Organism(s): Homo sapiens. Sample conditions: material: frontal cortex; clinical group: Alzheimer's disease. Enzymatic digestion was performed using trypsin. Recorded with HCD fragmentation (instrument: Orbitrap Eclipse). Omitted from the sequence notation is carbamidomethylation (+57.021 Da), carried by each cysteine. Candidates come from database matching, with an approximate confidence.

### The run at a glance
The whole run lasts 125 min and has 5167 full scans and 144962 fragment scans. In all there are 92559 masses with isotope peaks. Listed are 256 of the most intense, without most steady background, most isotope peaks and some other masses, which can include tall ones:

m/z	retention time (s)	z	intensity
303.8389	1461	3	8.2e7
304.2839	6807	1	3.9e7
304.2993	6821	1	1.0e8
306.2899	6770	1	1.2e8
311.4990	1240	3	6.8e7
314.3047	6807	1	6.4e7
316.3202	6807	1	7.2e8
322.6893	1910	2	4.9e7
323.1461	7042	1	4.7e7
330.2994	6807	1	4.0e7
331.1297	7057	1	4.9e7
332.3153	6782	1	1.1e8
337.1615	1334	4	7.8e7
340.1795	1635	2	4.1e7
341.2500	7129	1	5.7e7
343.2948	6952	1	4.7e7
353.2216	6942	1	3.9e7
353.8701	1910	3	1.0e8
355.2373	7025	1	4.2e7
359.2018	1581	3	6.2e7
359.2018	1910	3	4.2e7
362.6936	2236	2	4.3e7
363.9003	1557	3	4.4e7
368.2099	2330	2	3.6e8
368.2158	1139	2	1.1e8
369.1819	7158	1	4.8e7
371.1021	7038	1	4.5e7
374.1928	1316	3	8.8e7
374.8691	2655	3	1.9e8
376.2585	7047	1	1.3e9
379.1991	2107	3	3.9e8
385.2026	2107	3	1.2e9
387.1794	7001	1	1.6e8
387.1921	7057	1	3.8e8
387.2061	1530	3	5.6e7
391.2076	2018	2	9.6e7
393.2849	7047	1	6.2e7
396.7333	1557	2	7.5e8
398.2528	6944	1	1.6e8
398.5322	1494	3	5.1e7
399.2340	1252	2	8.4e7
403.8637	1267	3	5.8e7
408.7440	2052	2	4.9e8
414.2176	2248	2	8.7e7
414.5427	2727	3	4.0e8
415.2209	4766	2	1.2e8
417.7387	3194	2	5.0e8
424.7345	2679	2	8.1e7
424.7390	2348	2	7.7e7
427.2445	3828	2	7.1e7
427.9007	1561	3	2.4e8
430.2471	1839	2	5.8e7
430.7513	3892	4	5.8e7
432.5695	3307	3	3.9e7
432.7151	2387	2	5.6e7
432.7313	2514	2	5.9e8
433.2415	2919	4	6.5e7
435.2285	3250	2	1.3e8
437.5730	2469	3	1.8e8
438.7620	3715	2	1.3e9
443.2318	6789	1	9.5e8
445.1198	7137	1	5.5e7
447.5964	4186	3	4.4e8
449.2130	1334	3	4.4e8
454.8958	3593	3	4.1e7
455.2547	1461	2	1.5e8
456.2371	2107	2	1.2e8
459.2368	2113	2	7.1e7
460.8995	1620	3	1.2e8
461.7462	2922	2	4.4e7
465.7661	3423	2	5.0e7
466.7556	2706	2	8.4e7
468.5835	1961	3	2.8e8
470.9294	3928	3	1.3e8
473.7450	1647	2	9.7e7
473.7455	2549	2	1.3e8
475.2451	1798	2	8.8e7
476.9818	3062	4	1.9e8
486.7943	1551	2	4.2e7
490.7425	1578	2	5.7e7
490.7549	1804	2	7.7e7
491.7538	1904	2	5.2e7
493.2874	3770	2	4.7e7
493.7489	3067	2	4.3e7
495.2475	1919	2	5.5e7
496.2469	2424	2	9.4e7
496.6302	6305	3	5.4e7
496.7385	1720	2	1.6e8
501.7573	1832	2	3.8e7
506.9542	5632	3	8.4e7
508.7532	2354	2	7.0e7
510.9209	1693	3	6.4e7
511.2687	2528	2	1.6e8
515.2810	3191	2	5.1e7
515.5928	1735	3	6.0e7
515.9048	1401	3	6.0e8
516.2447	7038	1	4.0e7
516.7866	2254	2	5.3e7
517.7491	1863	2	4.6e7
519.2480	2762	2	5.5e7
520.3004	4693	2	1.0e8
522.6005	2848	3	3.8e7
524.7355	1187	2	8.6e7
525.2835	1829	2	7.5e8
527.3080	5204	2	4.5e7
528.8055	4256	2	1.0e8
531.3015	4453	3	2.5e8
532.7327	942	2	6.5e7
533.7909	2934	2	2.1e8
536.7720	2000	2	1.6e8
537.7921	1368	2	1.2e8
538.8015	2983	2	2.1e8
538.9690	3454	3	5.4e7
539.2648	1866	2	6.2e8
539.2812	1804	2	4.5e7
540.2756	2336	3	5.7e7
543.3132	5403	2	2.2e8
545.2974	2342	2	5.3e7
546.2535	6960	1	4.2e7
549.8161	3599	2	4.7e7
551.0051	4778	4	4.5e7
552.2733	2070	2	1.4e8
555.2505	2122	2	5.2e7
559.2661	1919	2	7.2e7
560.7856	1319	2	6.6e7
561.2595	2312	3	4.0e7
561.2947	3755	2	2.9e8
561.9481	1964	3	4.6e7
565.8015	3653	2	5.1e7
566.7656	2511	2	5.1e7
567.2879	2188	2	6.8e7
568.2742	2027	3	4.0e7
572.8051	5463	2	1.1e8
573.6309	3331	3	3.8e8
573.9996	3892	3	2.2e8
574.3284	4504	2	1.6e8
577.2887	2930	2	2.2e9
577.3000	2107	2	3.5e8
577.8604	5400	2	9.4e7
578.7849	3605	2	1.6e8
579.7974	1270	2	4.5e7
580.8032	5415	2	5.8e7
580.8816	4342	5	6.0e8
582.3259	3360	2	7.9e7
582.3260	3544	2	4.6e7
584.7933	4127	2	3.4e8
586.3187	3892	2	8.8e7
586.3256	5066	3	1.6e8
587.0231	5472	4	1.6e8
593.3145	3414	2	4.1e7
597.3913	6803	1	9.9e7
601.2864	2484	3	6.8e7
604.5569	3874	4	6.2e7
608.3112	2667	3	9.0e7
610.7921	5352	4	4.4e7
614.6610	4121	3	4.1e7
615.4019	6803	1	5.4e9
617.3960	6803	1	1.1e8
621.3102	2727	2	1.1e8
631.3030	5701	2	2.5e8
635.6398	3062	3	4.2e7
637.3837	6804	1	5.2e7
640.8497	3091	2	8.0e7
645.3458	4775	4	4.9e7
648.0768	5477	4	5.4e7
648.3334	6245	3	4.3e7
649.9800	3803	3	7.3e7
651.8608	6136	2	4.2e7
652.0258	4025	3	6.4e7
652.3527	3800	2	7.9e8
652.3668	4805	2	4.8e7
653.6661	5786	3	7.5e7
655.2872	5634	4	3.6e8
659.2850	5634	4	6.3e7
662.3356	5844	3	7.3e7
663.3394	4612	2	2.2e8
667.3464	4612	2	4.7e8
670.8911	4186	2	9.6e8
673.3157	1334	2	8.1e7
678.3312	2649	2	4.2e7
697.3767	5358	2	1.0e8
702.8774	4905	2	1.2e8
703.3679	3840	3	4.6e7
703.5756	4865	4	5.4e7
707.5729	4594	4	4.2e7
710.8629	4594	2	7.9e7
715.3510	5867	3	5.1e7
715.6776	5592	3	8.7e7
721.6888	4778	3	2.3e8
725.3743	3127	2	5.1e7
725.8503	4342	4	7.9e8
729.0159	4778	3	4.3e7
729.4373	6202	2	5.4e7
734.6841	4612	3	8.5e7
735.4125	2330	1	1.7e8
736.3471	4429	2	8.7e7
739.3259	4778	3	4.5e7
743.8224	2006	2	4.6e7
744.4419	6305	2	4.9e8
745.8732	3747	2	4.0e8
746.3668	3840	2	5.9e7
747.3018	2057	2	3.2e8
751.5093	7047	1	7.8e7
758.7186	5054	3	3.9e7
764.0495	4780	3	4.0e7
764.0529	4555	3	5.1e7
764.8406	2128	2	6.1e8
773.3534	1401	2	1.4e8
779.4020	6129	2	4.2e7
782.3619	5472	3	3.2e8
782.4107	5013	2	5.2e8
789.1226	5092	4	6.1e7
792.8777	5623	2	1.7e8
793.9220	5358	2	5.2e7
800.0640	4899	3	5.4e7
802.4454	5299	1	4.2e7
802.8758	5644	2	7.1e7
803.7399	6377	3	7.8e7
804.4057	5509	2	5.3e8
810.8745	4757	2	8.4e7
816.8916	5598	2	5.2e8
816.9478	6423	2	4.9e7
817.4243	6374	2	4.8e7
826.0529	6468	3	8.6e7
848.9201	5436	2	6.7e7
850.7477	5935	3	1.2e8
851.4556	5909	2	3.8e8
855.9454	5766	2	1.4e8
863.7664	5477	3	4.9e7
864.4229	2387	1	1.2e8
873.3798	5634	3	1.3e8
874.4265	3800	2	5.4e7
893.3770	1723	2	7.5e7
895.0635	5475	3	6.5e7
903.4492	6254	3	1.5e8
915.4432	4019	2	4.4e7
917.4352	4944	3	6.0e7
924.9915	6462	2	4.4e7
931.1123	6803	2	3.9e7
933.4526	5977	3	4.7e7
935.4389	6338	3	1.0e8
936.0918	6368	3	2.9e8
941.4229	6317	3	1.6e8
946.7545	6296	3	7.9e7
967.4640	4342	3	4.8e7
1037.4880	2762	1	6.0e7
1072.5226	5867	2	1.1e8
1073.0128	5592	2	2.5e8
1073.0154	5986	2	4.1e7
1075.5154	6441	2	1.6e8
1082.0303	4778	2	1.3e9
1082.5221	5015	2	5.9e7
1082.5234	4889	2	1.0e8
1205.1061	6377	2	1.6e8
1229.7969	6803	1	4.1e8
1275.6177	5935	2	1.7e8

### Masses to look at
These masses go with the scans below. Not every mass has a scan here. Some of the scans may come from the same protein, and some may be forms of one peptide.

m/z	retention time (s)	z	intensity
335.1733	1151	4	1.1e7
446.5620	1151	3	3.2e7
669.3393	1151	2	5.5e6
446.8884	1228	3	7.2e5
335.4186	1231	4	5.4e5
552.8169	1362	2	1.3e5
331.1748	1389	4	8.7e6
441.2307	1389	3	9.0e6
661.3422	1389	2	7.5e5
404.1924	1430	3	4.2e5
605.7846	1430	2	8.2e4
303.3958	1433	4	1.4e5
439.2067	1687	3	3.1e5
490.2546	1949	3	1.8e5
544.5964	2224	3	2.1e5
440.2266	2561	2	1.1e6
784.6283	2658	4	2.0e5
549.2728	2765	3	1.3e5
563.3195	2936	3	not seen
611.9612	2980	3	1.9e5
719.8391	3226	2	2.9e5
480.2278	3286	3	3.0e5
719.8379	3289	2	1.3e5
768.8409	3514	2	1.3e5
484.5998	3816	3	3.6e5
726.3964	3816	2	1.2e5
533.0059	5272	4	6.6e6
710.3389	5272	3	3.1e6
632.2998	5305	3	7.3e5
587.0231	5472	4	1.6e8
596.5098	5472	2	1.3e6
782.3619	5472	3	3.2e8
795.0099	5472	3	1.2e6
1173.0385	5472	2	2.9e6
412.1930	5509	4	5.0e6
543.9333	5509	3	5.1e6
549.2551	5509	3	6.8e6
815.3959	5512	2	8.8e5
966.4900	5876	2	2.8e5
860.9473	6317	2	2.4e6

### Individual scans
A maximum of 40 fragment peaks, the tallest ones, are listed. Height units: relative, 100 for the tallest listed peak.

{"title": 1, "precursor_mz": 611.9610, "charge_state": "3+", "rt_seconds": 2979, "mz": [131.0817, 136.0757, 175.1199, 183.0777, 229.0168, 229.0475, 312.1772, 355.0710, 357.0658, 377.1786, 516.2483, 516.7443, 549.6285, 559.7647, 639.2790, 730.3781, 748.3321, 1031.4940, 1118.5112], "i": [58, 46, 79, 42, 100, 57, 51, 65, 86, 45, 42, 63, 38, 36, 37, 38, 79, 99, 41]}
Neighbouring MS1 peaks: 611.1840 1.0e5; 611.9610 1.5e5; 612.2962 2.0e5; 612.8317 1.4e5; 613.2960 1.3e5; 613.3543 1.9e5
Candidate: SASQGALTSPSVSFSN[+0.9840]HR - 90%
Ions assigned:
y9	1031.4940
y6	748.3321
y1	175.1199
a2	131.0817
y2	312.1772
y9++	516.2483
y10	1118.5112
y10++	559.7647

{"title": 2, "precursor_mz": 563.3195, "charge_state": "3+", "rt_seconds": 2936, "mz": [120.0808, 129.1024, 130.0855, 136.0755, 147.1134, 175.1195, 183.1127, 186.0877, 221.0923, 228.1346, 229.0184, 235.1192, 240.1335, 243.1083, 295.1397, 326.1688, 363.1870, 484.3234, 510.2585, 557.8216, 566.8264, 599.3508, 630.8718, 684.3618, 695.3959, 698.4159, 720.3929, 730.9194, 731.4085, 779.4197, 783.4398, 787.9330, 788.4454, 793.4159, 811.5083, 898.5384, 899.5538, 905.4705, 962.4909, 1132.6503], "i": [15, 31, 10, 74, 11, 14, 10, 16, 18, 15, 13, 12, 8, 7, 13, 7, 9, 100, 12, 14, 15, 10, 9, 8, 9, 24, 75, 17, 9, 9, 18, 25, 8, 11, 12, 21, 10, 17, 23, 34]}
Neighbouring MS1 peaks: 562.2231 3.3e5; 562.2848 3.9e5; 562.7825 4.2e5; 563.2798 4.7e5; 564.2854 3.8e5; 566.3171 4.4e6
Candidate: LNAEKPHSIVDPLVR - 99%
Ions assigned:
y4	484.3234
y10	1132.6503
y14++	787.9330
y6	698.4159
y8	898.5384
y13++	730.9194
internal NA	186.0877
b2	228.1346
y10++	566.8264
y1	175.1195
y10-H2O++	557.8216
internal PH	235.1192
y7	811.5083
y5	599.3508
y14-NH3++	779.4197
y12++	695.3959
y11++	630.8718
internal DPL	326.1688
Probably co-isolated: YGGQPLFSEK/2 at m/z 563.28, with y1 147.1134, b2 221.0923, y3 363.1870, y4 510.2585, y6 720.3929, y8 905.4705, y9 962.4909

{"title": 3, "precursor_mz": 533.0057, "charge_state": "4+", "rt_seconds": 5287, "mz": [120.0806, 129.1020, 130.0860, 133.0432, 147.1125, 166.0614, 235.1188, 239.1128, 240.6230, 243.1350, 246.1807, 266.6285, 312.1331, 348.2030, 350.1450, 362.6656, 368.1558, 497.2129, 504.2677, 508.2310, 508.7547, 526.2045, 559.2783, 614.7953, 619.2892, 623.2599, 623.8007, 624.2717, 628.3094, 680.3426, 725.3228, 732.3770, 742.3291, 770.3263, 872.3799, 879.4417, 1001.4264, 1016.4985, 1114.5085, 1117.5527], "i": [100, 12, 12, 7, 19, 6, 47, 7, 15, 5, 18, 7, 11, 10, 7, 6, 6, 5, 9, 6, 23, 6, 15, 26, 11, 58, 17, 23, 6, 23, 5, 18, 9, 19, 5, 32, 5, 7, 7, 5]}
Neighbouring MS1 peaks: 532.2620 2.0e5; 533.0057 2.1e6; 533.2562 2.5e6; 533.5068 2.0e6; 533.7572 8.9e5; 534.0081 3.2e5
Candidate: PHLCDFLETHFLDEEVK - 99%
Ions assigned:
imm F	120.0806
b5	623.2599
b2	235.1188
y7	879.4417
y10-H2O++	614.7953
y8++	508.7547
y11++	680.3426
b6	770.3263
y1	147.1125
y2	246.1807
y6	732.3770
y10++	623.8007
y9++	559.2783
y1-H2O	129.1020
y1-NH3	130.0860
b5++	312.1331
y5	619.2892
b3	348.2030
a6	742.3291
y4	504.2677
internal TH	239.1128
imm C(cam)	133.0432
internal ETH-H2O	350.1450
y8	1016.4985
internal HLCD	526.2045
internal ETH	368.1558
b4	508.2310
internal LE	243.1350
y9	1117.5527

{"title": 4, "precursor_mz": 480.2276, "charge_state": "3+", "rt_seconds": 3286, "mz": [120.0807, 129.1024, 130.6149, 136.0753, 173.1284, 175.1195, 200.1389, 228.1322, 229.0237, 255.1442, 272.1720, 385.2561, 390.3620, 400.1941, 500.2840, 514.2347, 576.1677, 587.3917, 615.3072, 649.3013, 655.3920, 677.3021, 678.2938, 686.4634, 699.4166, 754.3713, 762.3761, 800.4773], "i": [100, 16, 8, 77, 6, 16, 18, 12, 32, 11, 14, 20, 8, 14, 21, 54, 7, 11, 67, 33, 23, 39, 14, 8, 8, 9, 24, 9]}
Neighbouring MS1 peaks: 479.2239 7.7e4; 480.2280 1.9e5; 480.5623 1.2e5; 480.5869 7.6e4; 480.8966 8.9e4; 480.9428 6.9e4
Candidate: RNENYFDDIPR - 99%
Ions assigned:
imm F	120.0807
imm Y	136.0753
y5	615.3072
b4	514.2347
b5	677.3021
a5	649.3013
y6	762.3761
y4	500.2840
y3	385.2561
y1	175.1195
y2	272.1720
b3	400.1941
y2-NH3	255.1442

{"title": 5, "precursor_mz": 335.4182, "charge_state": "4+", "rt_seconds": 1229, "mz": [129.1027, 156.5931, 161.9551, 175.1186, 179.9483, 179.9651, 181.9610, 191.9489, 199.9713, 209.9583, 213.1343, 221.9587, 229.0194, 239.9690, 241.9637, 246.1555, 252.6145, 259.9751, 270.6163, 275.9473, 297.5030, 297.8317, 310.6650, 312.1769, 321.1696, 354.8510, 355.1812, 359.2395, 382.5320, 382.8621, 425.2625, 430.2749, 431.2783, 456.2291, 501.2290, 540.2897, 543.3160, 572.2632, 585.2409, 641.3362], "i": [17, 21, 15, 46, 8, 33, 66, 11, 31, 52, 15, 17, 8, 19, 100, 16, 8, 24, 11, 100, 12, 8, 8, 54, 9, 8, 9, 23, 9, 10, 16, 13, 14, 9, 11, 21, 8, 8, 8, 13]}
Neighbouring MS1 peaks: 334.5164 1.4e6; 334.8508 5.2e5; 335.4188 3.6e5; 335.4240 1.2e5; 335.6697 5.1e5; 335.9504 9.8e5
Candidate: KM[+15.9949]GDHLTN[+0.9840]LHR - 95%
Ions assigned:
y2	312.1769
y1	175.1186
y2++	156.5931
y4	540.2897
y3	425.2625
y3++	213.1343
y5	641.3362
y9+++	355.1812
y5++	321.1696
b5	585.2409
y7+++	297.8317

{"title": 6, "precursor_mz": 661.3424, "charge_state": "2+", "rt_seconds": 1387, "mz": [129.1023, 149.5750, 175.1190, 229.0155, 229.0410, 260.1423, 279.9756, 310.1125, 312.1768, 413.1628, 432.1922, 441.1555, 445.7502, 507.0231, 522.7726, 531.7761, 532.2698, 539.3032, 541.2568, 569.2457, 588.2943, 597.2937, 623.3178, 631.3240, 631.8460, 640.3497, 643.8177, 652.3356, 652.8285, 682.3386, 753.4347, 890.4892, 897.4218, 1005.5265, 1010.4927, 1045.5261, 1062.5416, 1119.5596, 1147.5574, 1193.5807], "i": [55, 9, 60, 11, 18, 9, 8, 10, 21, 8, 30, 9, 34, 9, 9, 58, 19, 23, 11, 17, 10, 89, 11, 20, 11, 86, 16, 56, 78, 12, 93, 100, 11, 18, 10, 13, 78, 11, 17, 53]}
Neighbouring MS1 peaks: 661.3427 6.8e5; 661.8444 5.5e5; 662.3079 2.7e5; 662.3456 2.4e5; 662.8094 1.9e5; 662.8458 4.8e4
Candidate: KMGDHLTNLHR - 99%
Ions assigned:
y7	890.4892
y6	753.4347
y10++	597.2937
y5	640.3497
y9	1062.5416
precursor-NH3++	652.8285
y1	175.1190
y9++	531.7761
precursor-H2O++	652.3356
y10	1193.5807
y7++	445.7502
b4	432.1922
y4	539.3032
y2	312.1768
y8	1005.5265
b10	1147.5574
b5	569.2457
b6	682.3386
b8	897.4218
y5-NH3	623.3178
a5	541.2568
internal GDH	310.1125
y10-H2O++	588.2943
y9-H2O++	522.7726
b2	260.1423
internal MGDH	441.1555

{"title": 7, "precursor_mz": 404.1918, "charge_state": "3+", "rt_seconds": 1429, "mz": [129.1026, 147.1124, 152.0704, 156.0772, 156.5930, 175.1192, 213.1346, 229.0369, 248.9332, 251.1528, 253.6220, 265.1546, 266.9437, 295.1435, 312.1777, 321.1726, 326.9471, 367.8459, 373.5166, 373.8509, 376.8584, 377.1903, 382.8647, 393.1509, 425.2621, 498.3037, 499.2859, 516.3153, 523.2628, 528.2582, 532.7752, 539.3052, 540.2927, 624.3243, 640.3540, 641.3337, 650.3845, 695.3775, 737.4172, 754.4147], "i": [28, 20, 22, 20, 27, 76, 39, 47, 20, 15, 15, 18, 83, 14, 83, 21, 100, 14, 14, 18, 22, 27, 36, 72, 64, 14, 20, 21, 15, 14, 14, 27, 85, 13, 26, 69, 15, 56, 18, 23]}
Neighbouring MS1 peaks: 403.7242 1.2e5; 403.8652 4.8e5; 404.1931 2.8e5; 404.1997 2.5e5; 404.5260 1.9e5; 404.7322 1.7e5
Compared with scan 5, this peptide measures about 128.09 Da lighter. The peaks in common include that scan's y1, y2, y2++, y3, y3++, y4, y5 and y5++.
Candidate: M[+15.9949]GDHLTN[+0.9840]LHR - 95%
Ions assigned:
y4	540.2927
y2	312.1777
y1	175.1192
b4-CH4SO	393.1509
y5	641.3337
y3	425.2621
y3++	213.1346
y2++	156.5930
y6	754.4147
y5++	321.1726
y4-NH3	523.2628

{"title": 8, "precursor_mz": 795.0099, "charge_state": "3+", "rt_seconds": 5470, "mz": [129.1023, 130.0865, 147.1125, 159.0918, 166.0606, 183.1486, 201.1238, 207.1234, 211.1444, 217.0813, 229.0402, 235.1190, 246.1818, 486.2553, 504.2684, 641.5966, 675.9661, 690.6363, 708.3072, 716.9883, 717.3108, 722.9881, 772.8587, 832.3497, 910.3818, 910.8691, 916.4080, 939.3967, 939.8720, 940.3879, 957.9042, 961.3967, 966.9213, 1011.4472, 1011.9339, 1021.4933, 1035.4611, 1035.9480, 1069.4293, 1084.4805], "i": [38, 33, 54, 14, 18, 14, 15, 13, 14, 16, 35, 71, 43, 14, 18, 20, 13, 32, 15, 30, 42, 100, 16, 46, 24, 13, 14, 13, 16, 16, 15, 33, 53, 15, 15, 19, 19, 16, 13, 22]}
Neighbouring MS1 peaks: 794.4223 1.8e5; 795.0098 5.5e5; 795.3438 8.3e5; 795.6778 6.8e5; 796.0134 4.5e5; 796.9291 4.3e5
Candidate: TDPHLCDFLETHFLDEEVK with a calcium ion in place of two protons (+37.947 Da) (unlocalised) - 40%; another sequence or form - 60%
Ions assigned:
y17+++	722.9881
y1	147.1125
y15++	966.9213
y2	246.1818
y1-H2O	129.1023
y1-NH3	130.0865
y16+++	690.6363
y14++	910.3818
y16++	1035.4611
y4	504.2684
y12++	772.8587
b15++	940.3879
b2	217.0813
y4-H2O	486.2553
b17++	1069.4293

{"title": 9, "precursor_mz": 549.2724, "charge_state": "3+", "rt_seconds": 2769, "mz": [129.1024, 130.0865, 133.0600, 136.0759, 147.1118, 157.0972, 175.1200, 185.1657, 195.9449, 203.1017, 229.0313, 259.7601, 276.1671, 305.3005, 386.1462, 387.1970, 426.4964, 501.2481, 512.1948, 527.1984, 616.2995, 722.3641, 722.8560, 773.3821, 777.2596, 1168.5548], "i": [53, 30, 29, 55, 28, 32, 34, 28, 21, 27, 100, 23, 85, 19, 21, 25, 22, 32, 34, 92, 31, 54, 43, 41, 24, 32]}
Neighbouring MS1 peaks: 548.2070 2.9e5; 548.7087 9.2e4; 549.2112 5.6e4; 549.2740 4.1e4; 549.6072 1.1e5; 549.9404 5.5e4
Candidate: TTDDIVLDRPEDTR - 90%
Ions assigned:
y2	276.1671
y12++	722.3641
y6	773.3821
y1	175.1200
y8++	501.2481
b2	203.1017
y6++	387.1970

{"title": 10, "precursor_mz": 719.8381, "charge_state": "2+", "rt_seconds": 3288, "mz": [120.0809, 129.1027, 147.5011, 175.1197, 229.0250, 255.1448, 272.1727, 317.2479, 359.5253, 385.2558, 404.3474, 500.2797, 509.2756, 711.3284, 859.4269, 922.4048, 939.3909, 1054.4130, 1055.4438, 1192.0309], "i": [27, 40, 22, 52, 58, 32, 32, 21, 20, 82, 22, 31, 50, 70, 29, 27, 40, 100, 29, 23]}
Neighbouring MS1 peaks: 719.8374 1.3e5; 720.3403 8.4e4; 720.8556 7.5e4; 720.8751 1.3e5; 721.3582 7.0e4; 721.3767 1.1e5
Same neutral mass as scan 4, at another charge and at about the same time. The peaks in common include scan 4's y1, y2, y3 and y4.
Candidate: RNENYFDDIPR - 90%
Ions assigned:
b8	1054.4130
y3	385.2558
precursor-NH3++	711.3284
y1	175.1197
b7	939.3909
y2-NH3	255.1448
y2	272.1727
y4	500.2797
imm F	120.0809

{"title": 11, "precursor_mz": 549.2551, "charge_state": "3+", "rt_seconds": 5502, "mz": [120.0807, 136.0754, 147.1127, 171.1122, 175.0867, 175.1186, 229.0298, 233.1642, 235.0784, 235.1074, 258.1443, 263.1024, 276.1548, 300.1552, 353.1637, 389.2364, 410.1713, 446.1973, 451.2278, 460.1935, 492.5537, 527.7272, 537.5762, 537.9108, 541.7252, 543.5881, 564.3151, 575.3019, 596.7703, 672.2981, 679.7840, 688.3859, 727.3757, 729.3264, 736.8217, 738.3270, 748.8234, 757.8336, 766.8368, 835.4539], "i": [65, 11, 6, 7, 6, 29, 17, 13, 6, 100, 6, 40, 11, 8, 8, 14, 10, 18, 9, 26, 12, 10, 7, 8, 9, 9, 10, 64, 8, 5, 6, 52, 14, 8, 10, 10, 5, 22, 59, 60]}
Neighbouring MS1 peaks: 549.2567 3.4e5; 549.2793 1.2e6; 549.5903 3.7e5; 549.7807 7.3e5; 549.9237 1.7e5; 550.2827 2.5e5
Candidate: LGGPEAGLGEYLFER and a calcium ion in place of two protons (+37.947 Da), position not fixed by the fragments - 40%; another sequence or form - 60%
Ions assigned:
imm F	120.0807
y14++	766.8368
y1	175.1186
y14-H2O++	757.8336
y5	727.3757
y13+++	492.5537
imm Y	136.0754
y13++	738.3270
y4	564.3151
y3	451.2278
y13-H2O++	729.3264
internal LGE	300.1552
b2	171.1122

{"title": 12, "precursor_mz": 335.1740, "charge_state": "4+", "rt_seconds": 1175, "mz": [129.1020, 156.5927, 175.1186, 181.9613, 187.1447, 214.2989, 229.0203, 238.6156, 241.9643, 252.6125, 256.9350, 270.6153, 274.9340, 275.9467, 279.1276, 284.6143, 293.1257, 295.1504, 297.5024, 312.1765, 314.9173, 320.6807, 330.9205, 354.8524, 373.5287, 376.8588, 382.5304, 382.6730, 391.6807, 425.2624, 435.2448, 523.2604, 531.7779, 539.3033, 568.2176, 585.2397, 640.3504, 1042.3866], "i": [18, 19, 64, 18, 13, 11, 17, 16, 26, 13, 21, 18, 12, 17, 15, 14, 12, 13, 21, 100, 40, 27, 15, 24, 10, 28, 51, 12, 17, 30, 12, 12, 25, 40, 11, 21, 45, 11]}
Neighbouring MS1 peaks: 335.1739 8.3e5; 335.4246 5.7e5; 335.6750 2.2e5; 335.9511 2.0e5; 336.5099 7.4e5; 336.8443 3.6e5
Compared with scan 5, this peptide measures about 0.98 Da lighter. Recurring here: scan 5's b5, y1, y2, y2++ and y3. Moved by the same mass, divided by the ion's charge: scan 5's y4 to 539.3033, y5 to 640.3504, y5++ to 320.6807, y7+++ to 297.5024, y9+++ to 354.8524.
Candidate: KM[+15.9949]GDHLTNLHR - 99%
Ions assigned:
y2	312.1765
y1	175.1186
y5	640.3504
y4	539.3033
y3	425.2624
y5++	320.6807
y9++	531.7779
y9+++	354.8524
b5	585.2397
y7+++	297.5024
y2++	156.5927
b7-NH3++	391.6807
precursor-NH3++++	330.9205
b5-NH3++	284.6143
y2-NH3	295.1504
b5++	293.1257
y9-NH3++	523.2604
b5-NH3	568.2176

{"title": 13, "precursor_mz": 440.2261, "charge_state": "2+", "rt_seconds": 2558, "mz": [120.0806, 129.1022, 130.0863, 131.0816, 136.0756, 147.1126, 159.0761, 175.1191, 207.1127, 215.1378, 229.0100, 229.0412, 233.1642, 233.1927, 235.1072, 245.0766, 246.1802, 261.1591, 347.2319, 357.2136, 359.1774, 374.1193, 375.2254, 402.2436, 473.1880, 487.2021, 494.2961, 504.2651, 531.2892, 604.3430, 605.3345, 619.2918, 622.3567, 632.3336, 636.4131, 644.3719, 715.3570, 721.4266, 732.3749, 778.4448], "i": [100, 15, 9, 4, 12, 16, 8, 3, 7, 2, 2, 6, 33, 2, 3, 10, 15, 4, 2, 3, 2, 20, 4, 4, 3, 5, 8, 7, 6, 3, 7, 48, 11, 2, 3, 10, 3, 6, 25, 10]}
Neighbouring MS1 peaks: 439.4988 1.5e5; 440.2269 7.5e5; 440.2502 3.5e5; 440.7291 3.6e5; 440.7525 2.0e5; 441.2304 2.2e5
Against scan 3, this peptide measures about 1249.56 Da lighter. The peaks in common include that scan's y1, y2, y4, y5 and y6.
Candidate: FLDEEVK - 99%
Ions assigned:
imm F	120.0806
y5	619.2918
a2	233.1642
y6	732.3749
internal DEE	374.1193
y1	147.1126
y2	246.1802
y1-H2O	129.1022
internal DE	245.0766
y1-NH3	130.0863
y4	504.2651
internal LDEE	487.2021
y3	375.2254
b2	261.1591
internal DEEV	473.1880
y3-H2O	357.2136

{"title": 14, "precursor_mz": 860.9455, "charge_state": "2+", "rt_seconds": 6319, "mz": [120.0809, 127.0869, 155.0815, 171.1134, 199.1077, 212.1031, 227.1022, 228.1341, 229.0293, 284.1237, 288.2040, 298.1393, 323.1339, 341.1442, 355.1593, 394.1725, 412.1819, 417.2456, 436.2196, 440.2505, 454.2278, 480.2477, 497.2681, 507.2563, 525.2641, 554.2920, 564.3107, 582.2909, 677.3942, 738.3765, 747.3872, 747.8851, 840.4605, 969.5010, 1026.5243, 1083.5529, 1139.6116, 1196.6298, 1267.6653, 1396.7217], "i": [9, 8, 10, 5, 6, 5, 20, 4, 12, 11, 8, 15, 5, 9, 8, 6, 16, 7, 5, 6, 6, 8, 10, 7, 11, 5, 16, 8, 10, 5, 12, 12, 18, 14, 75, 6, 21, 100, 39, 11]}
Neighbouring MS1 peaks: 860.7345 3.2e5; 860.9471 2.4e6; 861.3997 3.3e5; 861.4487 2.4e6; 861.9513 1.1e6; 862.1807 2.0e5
Candidate: LGGPEAGLGEYLFERL - 99%
Ions assigned:
y10	1196.6298
y8	1026.5243
y11	1267.6653
y9	1139.6116
internal PE	227.1022
y6	840.4605
y4	564.3107
internal PEA	298.1393
y7	969.5010
y13++ isotope	747.8851
y13++	747.3872
y12	1396.7217
internal GPE	284.1237
b6	525.2641
y5	677.3942
internal GP	155.0815
a6	497.2681
internal GGPE	341.1442
imm F	120.0809
internal GPEA	355.1593
y2	288.2040
b7	582.2909
internal GP-CO	127.0869
b6-H2O	507.2563
y3	417.2456
internal PE-CO	199.1077
b5	454.2278
internal GGP	212.1031
y13-H2O++	738.3765
b5-H2O	436.2196
b2	171.1134
a7	554.2920
b3	228.1341

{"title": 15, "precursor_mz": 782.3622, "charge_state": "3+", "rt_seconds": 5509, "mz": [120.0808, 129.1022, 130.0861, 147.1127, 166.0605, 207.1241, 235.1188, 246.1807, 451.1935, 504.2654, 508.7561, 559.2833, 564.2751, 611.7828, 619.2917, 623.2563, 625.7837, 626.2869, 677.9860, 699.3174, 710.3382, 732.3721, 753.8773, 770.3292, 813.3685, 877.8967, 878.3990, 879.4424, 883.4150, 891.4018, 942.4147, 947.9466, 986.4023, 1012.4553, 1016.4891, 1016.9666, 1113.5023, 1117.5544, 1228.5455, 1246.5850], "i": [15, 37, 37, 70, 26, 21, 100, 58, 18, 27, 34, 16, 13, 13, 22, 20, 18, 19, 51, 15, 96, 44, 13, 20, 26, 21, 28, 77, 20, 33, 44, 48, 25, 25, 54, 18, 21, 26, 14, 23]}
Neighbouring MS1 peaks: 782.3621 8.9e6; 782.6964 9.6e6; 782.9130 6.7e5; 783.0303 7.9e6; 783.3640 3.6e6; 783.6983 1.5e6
Against scan 3, this peptide measures about 216.07 Da heavier. The peaks in common include that scan's y2, y4, y5, y6, y7, y8++, y9 and y9++. Moved by the same mass: that scan's b2 to 451.1935 (b4 here), b3 to 564.2751 (b5 here), b6 to 986.4023 (b8 here).
Candidate: TDPHLCDFLETHFLDEEVK - 99%
Ions assigned:
internal PH	235.1188
y17+++	710.3382
y7	879.4424
y1	147.1127
y2	246.1807
y16+++	677.9860
y15++	947.9466
y6	732.3721
y1-NH3	130.0861
y1-H2O	129.1022
y8++	508.7561
y14++	891.4018
y4	504.2654
y9	1117.5544
b8	986.4023
y10	1246.5850
y5	619.2917
y18-H2O++	1113.5023
internal PH-CO	207.1241
internal PHLCD	623.2563
internal PHLCDF	770.3292
b4	451.1935
y9++	559.2833
imm F	120.0808
b5	564.2751
y12++	753.8773

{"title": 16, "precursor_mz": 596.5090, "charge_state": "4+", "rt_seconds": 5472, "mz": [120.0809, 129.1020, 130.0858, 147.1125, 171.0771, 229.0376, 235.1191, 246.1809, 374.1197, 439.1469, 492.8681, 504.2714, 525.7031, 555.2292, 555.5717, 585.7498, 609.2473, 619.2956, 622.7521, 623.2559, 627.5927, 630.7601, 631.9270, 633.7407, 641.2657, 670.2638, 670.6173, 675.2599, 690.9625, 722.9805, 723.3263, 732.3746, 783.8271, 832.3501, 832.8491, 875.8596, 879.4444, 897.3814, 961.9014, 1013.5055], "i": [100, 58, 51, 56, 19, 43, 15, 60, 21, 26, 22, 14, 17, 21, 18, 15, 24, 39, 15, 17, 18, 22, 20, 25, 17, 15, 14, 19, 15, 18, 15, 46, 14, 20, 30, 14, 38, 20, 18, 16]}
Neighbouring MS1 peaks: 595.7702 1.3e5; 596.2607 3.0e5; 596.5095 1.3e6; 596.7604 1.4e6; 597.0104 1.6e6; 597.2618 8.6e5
Relative to scan 15, the neutral mass is about 37.94 Da heavier. Shared peaks include that scan's y1, y2, y4, y5, y6 and y7. Shifted by that mass, divided by the ion's charge: scan 15's y17+++ to 722.9805.
Candidate: TDPHLCDFLETHFLDEEVK with a calcium ion in place of two protons (+37.947 Da); the site is not settled - 90%
Ions assigned:
imm F	120.0809
y2	246.1809
y1-H2O	129.1020
y1	147.1125
y1-NH3	130.0858
y6	732.3746
y5	619.2956
y7	879.4444
b7++	439.1469
b10++	633.7407
internal DEE	374.1197
b11-H2O++	675.2599
y17+++	722.9805
internal PH	235.1191
b16+++	670.2638
y4	504.2714

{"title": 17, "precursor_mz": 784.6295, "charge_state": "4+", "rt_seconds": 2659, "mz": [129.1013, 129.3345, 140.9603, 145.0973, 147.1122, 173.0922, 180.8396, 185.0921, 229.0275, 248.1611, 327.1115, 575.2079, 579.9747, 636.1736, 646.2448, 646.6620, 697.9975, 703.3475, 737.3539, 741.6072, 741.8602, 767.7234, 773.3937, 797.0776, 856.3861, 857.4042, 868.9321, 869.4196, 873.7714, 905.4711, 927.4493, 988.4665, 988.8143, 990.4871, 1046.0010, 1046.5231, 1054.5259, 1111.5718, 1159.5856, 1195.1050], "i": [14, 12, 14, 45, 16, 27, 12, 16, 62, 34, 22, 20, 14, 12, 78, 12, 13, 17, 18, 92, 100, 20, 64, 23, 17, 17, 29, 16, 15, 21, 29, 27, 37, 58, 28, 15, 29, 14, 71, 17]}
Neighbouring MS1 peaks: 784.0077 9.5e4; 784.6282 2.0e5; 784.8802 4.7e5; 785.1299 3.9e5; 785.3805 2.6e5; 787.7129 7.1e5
Candidate: TAPSCTEAPLQGSVTKEESEKEQTAVETK - 90%
Ions assigned:
y27++++ isotope	741.8602
y27++++	741.6072
internal PSCTEA	646.2448
y21++	1159.5856
y21+++	773.3937
y18++	990.4871
a2	145.0973
y2	248.1611
y19++	1054.5259
y15++	868.9321
y19-NH3++	1046.0010
b2	173.0922
y27+++	988.4665
y22+++	797.0776
y8	905.4711
internal PSCTE	575.2079
y22++	1195.1050
y19+++	703.3475
y1	147.1122
internal PS	185.0921
y24+++	873.7714
y1-H2O	129.1013

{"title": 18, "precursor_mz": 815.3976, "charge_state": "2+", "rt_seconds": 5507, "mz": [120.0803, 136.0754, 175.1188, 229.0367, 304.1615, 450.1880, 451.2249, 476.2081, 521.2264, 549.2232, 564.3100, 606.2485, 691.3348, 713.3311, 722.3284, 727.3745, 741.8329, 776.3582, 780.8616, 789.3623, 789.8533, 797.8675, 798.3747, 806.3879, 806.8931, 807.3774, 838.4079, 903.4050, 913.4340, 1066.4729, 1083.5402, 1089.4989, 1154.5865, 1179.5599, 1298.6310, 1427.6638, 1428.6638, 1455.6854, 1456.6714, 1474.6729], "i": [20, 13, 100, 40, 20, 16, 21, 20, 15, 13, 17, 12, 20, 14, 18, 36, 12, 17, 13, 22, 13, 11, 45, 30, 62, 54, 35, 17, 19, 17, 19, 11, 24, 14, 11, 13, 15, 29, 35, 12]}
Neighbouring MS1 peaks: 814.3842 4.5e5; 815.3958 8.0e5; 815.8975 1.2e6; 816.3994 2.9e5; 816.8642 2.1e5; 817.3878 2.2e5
Candidate: LGGPEAGLGEYLFER, carrying a sodium ion in place of a proton (+21.982 Da) at an undetermined site - 90%
Ions assigned:
y1	175.1188
y5	727.3745
y6-H2O	838.4079
precursor-H2O++	806.3879
b14	1455.6854
y10	1154.5865
y3	451.2249
y2	304.1615
imm F	120.0803
b5	476.2081
y7	913.4340
y9	1083.5402
y4	564.3100
b10	903.4050
b11	1066.4729
a14 isotope	1428.6638
b12	1179.5599
a14	1427.6638
imm Y	136.0754

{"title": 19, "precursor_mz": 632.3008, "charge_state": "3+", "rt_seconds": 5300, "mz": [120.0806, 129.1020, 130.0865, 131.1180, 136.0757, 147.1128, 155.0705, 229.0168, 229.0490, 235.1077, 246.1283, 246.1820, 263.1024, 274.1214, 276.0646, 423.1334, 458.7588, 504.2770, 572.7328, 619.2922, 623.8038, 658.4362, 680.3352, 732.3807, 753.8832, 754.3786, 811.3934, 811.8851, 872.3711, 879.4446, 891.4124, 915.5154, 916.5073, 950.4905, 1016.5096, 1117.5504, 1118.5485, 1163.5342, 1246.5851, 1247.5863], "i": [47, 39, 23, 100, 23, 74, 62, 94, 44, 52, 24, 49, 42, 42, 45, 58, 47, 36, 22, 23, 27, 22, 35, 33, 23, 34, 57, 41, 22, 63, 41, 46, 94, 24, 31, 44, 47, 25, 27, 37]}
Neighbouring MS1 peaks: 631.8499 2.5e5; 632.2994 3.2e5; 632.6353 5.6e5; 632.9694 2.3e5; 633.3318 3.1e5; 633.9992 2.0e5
Relative to scan 3, this peptide measures about 234.11 Da lighter. The peaks in common include that scan's y2, y5, y6, y7, y8, y9, y10++ and y11++. Moved by the same mass: scan 3's b4 to 274.1214 (b2 here).
Candidate: LCDFLETHFLDEEVK - 99%
Ions assigned:
y1	147.1128
y7	879.4446
internal CDF	423.1334
y13++	811.3934
y2	246.1820
y9 isotope	1118.5485
imm F	120.0806
y9	1117.5504
b2	274.1214
y14++	891.4124
y1-H2O	129.1020
y10 isotope	1247.5863
y11++	680.3352
y12++ isotope	754.3786
y6	732.3807
y8	1016.5096
y10++	623.8038
y10	1246.5851
b9	1163.5342
a2	246.1283
y12++	753.8832
y5	619.2922
y1-NH3	130.0865

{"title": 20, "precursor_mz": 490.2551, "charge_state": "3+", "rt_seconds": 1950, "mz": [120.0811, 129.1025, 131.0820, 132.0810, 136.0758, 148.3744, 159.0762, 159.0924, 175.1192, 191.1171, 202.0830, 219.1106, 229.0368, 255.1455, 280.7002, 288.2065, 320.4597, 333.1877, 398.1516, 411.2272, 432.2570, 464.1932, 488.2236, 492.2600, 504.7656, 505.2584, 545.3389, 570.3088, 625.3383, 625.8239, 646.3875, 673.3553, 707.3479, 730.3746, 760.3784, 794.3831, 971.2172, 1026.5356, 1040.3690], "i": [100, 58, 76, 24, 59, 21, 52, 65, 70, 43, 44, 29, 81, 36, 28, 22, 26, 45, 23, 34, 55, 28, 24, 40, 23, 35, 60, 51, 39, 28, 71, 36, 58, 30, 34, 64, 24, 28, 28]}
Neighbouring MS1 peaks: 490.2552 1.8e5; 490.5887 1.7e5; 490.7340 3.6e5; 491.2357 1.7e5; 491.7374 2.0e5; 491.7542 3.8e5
Candidate: SNQLENHTIVGTR - 99%
Ions assigned:
y6	646.3875
y1	175.1192
y5	545.3389
y4	432.2570
y10++	570.3088
y3	333.1877
b2	202.0830
y11-H2O++	625.3383
y9-NH3++	505.2584
y9	1026.5356
y11-NH3++	625.8239
y9-H2O++	504.7656

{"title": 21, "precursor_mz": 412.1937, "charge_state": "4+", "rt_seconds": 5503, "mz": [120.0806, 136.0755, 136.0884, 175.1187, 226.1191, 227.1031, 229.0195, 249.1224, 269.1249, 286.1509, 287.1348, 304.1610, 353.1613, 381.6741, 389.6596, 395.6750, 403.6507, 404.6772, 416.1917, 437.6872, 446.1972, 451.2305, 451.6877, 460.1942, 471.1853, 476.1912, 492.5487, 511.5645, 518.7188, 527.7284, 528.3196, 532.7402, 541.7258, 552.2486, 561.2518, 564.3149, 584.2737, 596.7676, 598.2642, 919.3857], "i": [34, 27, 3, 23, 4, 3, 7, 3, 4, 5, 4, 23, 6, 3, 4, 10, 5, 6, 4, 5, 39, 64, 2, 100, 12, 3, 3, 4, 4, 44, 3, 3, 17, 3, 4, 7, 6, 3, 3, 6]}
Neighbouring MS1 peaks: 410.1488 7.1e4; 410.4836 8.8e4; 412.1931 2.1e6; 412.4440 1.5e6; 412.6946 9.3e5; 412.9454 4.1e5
Relative to scan 18, the neutral mass is about 15.97 Da heavier. The peaks in common include that scan's y1, y2, y3 and y4. Moved by the same mass: that scan's b10 to 919.3857.
Candidate: LGGPEAGLGEYLFER with a calcium ion in place of two protons (+37.947 Da) (unlocalised) - 90%
Ions assigned:
y3	451.2305
imm F	120.0806
imm Y	136.0755
y2	304.1610
y1	175.1187
y4	564.3149
b10	919.3857
y2-H2O	286.1509
y9++	561.2518
y2-NH3	287.1348
y3++	226.1191
y8++	532.7402
y9-H2O++	552.2486
internal PE	227.1031
y10++	596.7676

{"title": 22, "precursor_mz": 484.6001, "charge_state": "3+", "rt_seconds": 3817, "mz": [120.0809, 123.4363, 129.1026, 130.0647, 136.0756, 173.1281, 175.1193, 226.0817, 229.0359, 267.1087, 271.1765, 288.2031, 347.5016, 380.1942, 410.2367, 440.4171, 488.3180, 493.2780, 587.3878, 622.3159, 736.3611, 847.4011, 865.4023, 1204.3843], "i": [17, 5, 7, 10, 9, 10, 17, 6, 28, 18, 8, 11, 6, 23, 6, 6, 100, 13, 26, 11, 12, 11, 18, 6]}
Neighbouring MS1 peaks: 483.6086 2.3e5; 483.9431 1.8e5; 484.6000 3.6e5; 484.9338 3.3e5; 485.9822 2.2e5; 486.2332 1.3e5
Candidate: EHLIENEVSILR - 99%
Ions assigned:
y4	488.3180
y5	587.3878
b3	380.1942
b2	267.1087
b7	865.4023
y1	175.1193
b4	493.2780
b6	736.3611
b7-H2O	847.4011
y2	288.2031
b5	622.3159
y2-NH3	271.1765

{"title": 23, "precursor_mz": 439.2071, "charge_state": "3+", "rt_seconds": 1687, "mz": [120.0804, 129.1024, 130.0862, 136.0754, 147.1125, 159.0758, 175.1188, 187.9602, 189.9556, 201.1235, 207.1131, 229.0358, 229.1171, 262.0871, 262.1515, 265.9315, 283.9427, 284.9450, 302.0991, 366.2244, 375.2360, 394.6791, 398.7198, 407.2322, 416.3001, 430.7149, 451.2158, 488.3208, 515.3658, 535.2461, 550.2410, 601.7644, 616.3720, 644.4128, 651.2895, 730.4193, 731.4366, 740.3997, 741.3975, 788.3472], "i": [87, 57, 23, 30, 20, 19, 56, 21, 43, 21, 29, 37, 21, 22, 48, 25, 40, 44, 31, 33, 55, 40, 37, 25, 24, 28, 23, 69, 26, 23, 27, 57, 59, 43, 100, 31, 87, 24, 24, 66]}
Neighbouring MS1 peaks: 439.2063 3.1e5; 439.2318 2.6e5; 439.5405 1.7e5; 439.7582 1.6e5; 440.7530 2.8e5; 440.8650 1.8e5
Candidate: LDADIHTNTCR - 99%
Ions assigned:
y5	651.2895
y6	788.3472
y10++	601.7644
y1	175.1188
y6++	394.6791
internal DAD	302.0991
y4	550.2410
y7++	451.2158
y9-H2O++	535.2461
a2	201.1235
b2	229.1171

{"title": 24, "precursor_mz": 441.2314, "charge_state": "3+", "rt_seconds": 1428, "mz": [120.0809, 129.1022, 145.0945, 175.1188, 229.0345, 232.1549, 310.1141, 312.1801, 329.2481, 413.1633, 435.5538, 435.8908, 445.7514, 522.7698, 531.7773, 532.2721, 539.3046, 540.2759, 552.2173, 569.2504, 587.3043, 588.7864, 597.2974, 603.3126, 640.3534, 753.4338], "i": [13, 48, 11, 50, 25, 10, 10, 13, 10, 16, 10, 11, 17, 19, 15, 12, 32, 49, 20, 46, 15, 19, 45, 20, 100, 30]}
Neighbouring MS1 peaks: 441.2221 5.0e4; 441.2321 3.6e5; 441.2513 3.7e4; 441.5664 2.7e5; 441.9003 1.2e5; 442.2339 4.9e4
The same neutral mass as scan 6, at another charge. The peaks in common include that scan's y1, y2, y4, y5, y6, y7++, y9++ and y10++.
Candidate: KMGDHLTNLHR - 99%
Ions assigned:
y5	640.3534
y1	175.1188
b5	569.2504
y10++	597.2974
y4	539.3046
y6	753.4338
b5-NH3	552.2173
y9-H2O++	522.7698
y10-NH3++	588.7864
y7++	445.7514
y9++	531.7773
y2	312.1801
precursor-NH3+++ isotope	435.8908
precursor-NH3+++	435.5538
internal GDH	310.1141

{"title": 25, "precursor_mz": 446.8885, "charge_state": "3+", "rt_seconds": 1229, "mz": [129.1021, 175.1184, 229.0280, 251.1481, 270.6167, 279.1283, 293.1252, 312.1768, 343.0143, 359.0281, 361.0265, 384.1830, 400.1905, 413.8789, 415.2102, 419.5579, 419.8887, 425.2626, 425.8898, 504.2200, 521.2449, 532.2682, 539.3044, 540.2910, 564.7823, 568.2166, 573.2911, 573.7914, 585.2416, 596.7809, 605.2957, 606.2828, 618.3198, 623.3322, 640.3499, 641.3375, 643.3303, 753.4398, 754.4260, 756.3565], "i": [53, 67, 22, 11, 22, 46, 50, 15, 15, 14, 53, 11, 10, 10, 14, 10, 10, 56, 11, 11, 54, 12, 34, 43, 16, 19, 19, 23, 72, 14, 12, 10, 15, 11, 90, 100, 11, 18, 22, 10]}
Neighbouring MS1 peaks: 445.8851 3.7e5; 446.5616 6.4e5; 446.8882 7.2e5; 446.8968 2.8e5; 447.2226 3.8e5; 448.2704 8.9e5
Same neutral mass as scan 5, at another charge and at about the same time. Recurring here: scan 5's b5, y1, y2, y3, y4 and y5.
Candidate: KM[+15.9949]GDHLTN[+0.9840]LHR - 95%
Ions assigned:
y5	641.3375
b5	585.2416
y1	175.1184
y3	425.2626
b5-CH4SO	521.2449
b5++	293.1252
y4	540.2910
y6	754.4260
b5-NH3	568.2166
y2	312.1768
y10-H2O++	596.7809
y9++	532.2682
y5-H2O	623.3322
internal HL	251.1481
b7++	400.1905

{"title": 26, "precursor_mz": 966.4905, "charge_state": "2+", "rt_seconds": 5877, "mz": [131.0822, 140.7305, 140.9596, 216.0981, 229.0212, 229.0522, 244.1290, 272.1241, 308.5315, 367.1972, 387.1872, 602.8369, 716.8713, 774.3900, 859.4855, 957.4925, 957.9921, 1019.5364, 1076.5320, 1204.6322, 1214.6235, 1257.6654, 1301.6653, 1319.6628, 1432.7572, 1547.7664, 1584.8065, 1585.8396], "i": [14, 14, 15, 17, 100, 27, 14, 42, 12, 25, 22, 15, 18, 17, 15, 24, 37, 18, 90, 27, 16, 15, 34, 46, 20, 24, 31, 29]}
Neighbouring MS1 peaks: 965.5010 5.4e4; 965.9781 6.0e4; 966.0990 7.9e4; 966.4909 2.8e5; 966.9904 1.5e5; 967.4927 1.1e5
Candidate: [+42.0106]-AGTLDLDKGCTVEELLR - 99%
Ions assigned:
y9	1076.5320
y11	1319.6628
b3	272.1241
precursor-H2O++ isotope	957.9921
y11-H2O	1301.6653
y10	1204.6322
b4-H2O	367.1972
precursor-H2O++	957.4925
y13	1547.7664
internal GTLD	387.1872
y12	1432.7572
y12++	716.8713
y13++	774.3900
y7	859.4855
a3	244.1290

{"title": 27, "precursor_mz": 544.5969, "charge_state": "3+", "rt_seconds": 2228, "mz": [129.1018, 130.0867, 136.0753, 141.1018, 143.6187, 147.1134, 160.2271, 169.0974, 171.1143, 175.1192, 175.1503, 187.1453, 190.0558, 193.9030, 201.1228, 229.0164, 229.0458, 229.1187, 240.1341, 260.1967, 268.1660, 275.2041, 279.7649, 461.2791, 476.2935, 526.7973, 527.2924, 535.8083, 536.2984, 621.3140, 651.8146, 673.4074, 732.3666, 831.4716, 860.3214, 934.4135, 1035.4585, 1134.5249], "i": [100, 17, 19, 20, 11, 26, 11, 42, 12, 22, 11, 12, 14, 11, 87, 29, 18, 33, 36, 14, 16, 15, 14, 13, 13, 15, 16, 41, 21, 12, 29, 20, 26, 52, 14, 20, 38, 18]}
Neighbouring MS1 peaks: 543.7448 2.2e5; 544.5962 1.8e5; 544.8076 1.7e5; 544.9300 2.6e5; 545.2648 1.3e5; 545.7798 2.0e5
Candidate: DLTPAVTDNDEADKK - 99%
Ions assigned:
y1-H2O	129.1018
a2	201.1228
y9	1035.4585
b2	229.1187
y12++	651.8146
y1	147.1134
y8	934.4135
y10	1134.5249
y1-NH3	130.0867
internal PAV	268.1660
y2	275.2041
y4	461.2791

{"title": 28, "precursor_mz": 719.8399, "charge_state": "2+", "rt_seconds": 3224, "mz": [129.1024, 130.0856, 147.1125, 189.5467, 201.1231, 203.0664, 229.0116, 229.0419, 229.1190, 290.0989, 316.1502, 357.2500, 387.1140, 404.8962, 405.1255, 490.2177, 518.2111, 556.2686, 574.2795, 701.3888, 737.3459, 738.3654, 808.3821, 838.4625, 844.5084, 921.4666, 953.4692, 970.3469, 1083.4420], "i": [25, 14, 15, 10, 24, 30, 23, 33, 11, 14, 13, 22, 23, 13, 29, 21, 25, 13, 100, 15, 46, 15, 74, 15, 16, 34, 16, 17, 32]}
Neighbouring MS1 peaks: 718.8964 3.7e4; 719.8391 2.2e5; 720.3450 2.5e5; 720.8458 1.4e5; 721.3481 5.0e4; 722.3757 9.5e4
Candidate: SDSDLIAYPSNEK - 99%
Ions assigned:
y5	574.2795
y7	808.3821
y6	737.3459
y8	921.4666
b2	203.0664
b4	405.1255
b5	518.2111
y1-H2O	129.1024
internal DL-CO	201.1231
b4-H2O	387.1140
a5	490.2177
y1	147.1125
y1-NH3	130.0856
b3	290.0989
internal SDL	316.1502
y5-H2O	556.2686
internal DL	229.1190

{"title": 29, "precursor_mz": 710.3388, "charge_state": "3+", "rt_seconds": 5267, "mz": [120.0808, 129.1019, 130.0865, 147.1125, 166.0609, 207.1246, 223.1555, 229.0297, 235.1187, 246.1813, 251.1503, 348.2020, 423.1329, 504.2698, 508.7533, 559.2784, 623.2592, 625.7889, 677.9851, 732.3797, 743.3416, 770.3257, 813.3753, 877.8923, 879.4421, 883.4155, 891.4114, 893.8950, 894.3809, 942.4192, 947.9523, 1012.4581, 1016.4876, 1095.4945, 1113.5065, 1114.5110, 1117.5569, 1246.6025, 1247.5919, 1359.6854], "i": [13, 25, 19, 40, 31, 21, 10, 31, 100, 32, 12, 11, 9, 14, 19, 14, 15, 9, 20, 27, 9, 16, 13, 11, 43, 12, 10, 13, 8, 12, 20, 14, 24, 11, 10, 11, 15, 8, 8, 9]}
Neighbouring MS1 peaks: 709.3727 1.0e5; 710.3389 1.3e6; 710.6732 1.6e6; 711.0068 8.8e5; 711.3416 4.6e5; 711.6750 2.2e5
Same neutral mass as scan 3, in a different charge state and at about the same time. Shared peaks include scan 3's y2, y4, y6, y7, y8, y8++, y9 and y9++.
Candidate: PHLCDFLETHFLDEEVK - 99%
Ions assigned:
b2	235.1187
y7	879.4421
y1	147.1125
y2	246.1813
y6	732.3797
y1-H2O	129.1019
y8	1016.4876
a2	207.1246
y16+++	677.9851
y15++	947.9523
y8++	508.7533
y1-NH3	130.0865
b6	770.3257
b5	623.2592
y9	1117.5569
y9++	559.2784
b8	1012.4581
y4	504.2698
imm F	120.0808
b13++	813.3753
b15++	942.4192
b7	883.4155
internal HL	251.1503
b9 isotope	1114.5110
b9-H2O	1095.4945
b14++	877.8923
b3	348.2020
b9	1113.5065
y14++	891.4114
internal HL-CO	223.1555
b10++	625.7889
internal CDF	423.1329
y11	1359.6854
y10	1246.6025

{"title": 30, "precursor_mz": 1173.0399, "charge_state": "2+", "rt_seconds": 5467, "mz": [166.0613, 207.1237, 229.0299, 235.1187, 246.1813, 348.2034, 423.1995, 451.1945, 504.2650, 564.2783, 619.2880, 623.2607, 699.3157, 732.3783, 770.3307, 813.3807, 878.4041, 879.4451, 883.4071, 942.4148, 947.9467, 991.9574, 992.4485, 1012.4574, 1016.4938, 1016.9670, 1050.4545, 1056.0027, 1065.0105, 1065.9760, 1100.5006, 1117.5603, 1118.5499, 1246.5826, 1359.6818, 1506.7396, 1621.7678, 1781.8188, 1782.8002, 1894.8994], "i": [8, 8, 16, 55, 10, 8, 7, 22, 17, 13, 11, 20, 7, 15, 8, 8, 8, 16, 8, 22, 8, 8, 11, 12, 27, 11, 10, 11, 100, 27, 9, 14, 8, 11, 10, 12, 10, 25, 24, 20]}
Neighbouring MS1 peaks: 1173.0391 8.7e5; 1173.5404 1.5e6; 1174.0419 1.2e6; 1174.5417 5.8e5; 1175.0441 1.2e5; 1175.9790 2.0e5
The same neutral mass as scan 15, at another charge. The peaks in common include that scan's y2, y4, y5, y6, y7, y9, y10 and y15++.
Candidate: TDPHLCDFLETHFLDEEVK - 99%
Ions assigned:
y17++	1065.0105
internal PH	235.1187
y8	1016.4938
y14	1781.8188
b4	451.1945
y15	1894.8994
internal PHLCD	623.2607
y4	504.2650
y7	879.4451
y6	732.3783
y9	1117.5603
b5	564.2783
y12	1506.7396
y10	1246.5826
y5	619.2880
y17-H2O++	1056.0027
y13	1621.7678
b17++	1050.4545
y2	246.1813
y11	1359.6818
internal PHL	348.2034
y15++	947.9467
internal PH-CO	207.1237
internal PHLCDF	770.3307
a4	423.1995

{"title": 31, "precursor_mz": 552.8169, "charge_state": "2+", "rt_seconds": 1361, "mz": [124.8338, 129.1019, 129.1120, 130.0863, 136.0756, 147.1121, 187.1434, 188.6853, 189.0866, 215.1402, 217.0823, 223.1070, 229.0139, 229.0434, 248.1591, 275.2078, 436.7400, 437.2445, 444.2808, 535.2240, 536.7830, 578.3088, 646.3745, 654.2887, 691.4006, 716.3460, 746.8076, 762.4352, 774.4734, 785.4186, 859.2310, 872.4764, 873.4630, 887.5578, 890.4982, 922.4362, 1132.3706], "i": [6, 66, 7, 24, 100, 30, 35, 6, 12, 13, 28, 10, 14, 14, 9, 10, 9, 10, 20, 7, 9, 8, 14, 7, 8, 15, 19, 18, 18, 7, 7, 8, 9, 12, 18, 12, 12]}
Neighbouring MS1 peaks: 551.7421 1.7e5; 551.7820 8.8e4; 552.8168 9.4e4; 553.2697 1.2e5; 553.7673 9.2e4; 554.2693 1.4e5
Candidate: TLQALSSEKK - 99%
Ions assigned:
y1-H2O	129.1019
a2	187.1434
y1	147.1121
y1-NH3	130.0863
y7	762.4352
y8	890.4982
b2	215.1402
y2	275.2078
y8-NH3++	437.2445
y8-NH3	873.4630
y8-H2O++	436.7400
y6	691.4006
y8-H2O	872.4764
y5	578.3088

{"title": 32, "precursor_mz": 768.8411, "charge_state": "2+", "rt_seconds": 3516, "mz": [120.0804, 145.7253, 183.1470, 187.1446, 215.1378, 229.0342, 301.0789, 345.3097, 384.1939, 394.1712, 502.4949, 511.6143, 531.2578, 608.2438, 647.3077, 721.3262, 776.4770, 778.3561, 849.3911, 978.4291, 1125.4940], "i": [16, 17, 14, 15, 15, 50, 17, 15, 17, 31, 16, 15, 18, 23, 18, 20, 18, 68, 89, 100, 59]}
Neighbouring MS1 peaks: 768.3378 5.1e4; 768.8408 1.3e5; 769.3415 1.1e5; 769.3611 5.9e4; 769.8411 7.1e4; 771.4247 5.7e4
Candidate: EGGPAFEAGLCTGDR - 99%
Ions assigned:
y9	978.4291
y8	849.3911
y7	778.3561
y10	1125.4940
b5-H2O	394.1712
y5	608.2438
y6	721.3262
y12++	647.3077
imm F	120.0804

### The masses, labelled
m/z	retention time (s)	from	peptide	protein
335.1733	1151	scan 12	KM[+15.9949]GDHLTNLHR	FTL
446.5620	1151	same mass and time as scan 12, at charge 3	KM[+15.9949]GDHLTNLHR	FTL
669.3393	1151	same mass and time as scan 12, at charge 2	KM[+15.9949]GDHLTNLHR	FTL
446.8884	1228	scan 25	KM[+15.9949]GDHLTN[+0.9840]LHR	FTL
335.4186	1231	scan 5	KM[+15.9949]GDHLTN[+0.9840]LHR	FTL
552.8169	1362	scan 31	TLQALSSEKK	DCLK2
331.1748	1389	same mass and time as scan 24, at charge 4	KMGDHLTNLHR	FTL
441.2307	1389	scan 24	KMGDHLTNLHR	FTL
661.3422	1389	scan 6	KMGDHLTNLHR	FTL
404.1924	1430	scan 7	M[+15.9949]GDHLTN[+0.9840]LHR	FTL
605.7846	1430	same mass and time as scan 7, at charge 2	M[+15.9949]GDHLTN[+0.9840]LHR	FTL
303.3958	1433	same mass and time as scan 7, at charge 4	M[+15.9949]GDHLTN[+0.9840]LHR	FTL
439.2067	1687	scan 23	LDADIHTNTCR	EEFSEC
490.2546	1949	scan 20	SNQLENHTIVGTR	ANKS1B
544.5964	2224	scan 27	DLTPAVTDNDEADKK	EEFSEC
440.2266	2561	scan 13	FLDEEVK	FTL
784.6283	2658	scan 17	TAPSCTEAPLQGSVTKEESEKEQTAVETK	MKRN1
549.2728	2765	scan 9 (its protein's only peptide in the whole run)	TTDDIVLDRPEDTR	SZT2 (rests on one peptide)
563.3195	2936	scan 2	LNAEKPHSIVDPLVR	PLCD3
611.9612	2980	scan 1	SASQGALTSPSVSFSN[+0.9840]HR	ARHGAP21
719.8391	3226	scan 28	SDSDLIAYPSNEK	ANKS1B
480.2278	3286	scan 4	RNENYFDDIPR	ANKS1B
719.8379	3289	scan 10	RNENYFDDIPR	ANKS1B
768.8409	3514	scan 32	EGGPAFEAGLCTGDR	ARHGAP21
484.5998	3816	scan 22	EHLIENEVSILR	DCLK2
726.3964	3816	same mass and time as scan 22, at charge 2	EHLIENEVSILR	DCLK2
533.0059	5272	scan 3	PHLCDFLETHFLDEEVK	FTL
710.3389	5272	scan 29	PHLCDFLETHFLDEEVK	FTL
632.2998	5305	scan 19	LCDFLETHFLDEEVK	FTL
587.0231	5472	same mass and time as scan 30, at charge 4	TDPHLCDFLETHFLDEEVK	FTL
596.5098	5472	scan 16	TDPHLCDFLETHFLDEEVK, carrying a calcium ion in place of two protons (+37.947 Da) at an undetermined site	FTL
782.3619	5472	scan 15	TDPHLCDFLETHFLDEEVK	FTL
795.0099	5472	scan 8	TDPHLCDFLETHFLDEEVK + a calcium ion in place of two protons (+37.947 Da) (site open) (only a guess)	FTL, if the peptide is right
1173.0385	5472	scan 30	TDPHLCDFLETHFLDEEVK	FTL
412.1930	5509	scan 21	LGGPEAGLGEYLFER with a calcium ion in place of two protons (+37.947 Da) (unlocalised)	FTL
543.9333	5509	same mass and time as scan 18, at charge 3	LGGPEAGLGEYLFER, carrying a sodium ion in place of a proton (+21.982 Da) at an undetermined site	FTL
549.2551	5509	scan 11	LGGPEAGLGEYLFER and a calcium ion in place of two protons (+37.947 Da), position not fixed by the fragments (only a guess)	FTL, if the peptide is right
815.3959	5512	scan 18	LGGPEAGLGEYLFER plus a sodium ion in place of a proton (+21.982 Da), site not determined	FTL
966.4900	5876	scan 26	[+42.0106]-AGTLDLDKGCTVEELLR	RASGRP2
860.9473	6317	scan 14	LGGPEAGLGEYLFERL	FTL

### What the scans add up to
- Scans 1 and 32: 2 peptides of Rho GTPase-activating protein 21 (ARHGAP21, Q5T5U3). These scans cover residues 109-123 and 475-492 of its 1958 residues.
- Scans 3, 5, 6, 7, 12, 13, 14, 15, 16, 18, 19, 21, 24, 25, 29 and 30: 8 peptides of Ferritin light chain (FTL, P02792). These scans cover residues 122-140 and 144-170 of its 175 residues. Scans 8 and 11 may belong here too.
- Scans 4, 10, 20 and 28: 3 peptides of Ankyrin repeat and sterile alpha motif domain-containing protein 1B (ANKS1B, Q7Z6G8). These scans cover residues 678-690, 738-750 and 1003-1013 of its 1248 residues.
- Scans 22 and 31: 2 peptides of Serine/threonine-protein kinase DCLK2 (DCLK2, Q8N568). These scans cover residues 61-70 and 434-445 of its 766 residues.
- Scans 23 and 27: 2 peptides of Selenocysteine-specific elongation factor (EEFSEC, P57772). These scans cover residues 383-397 and 433-443 of its 596 residues.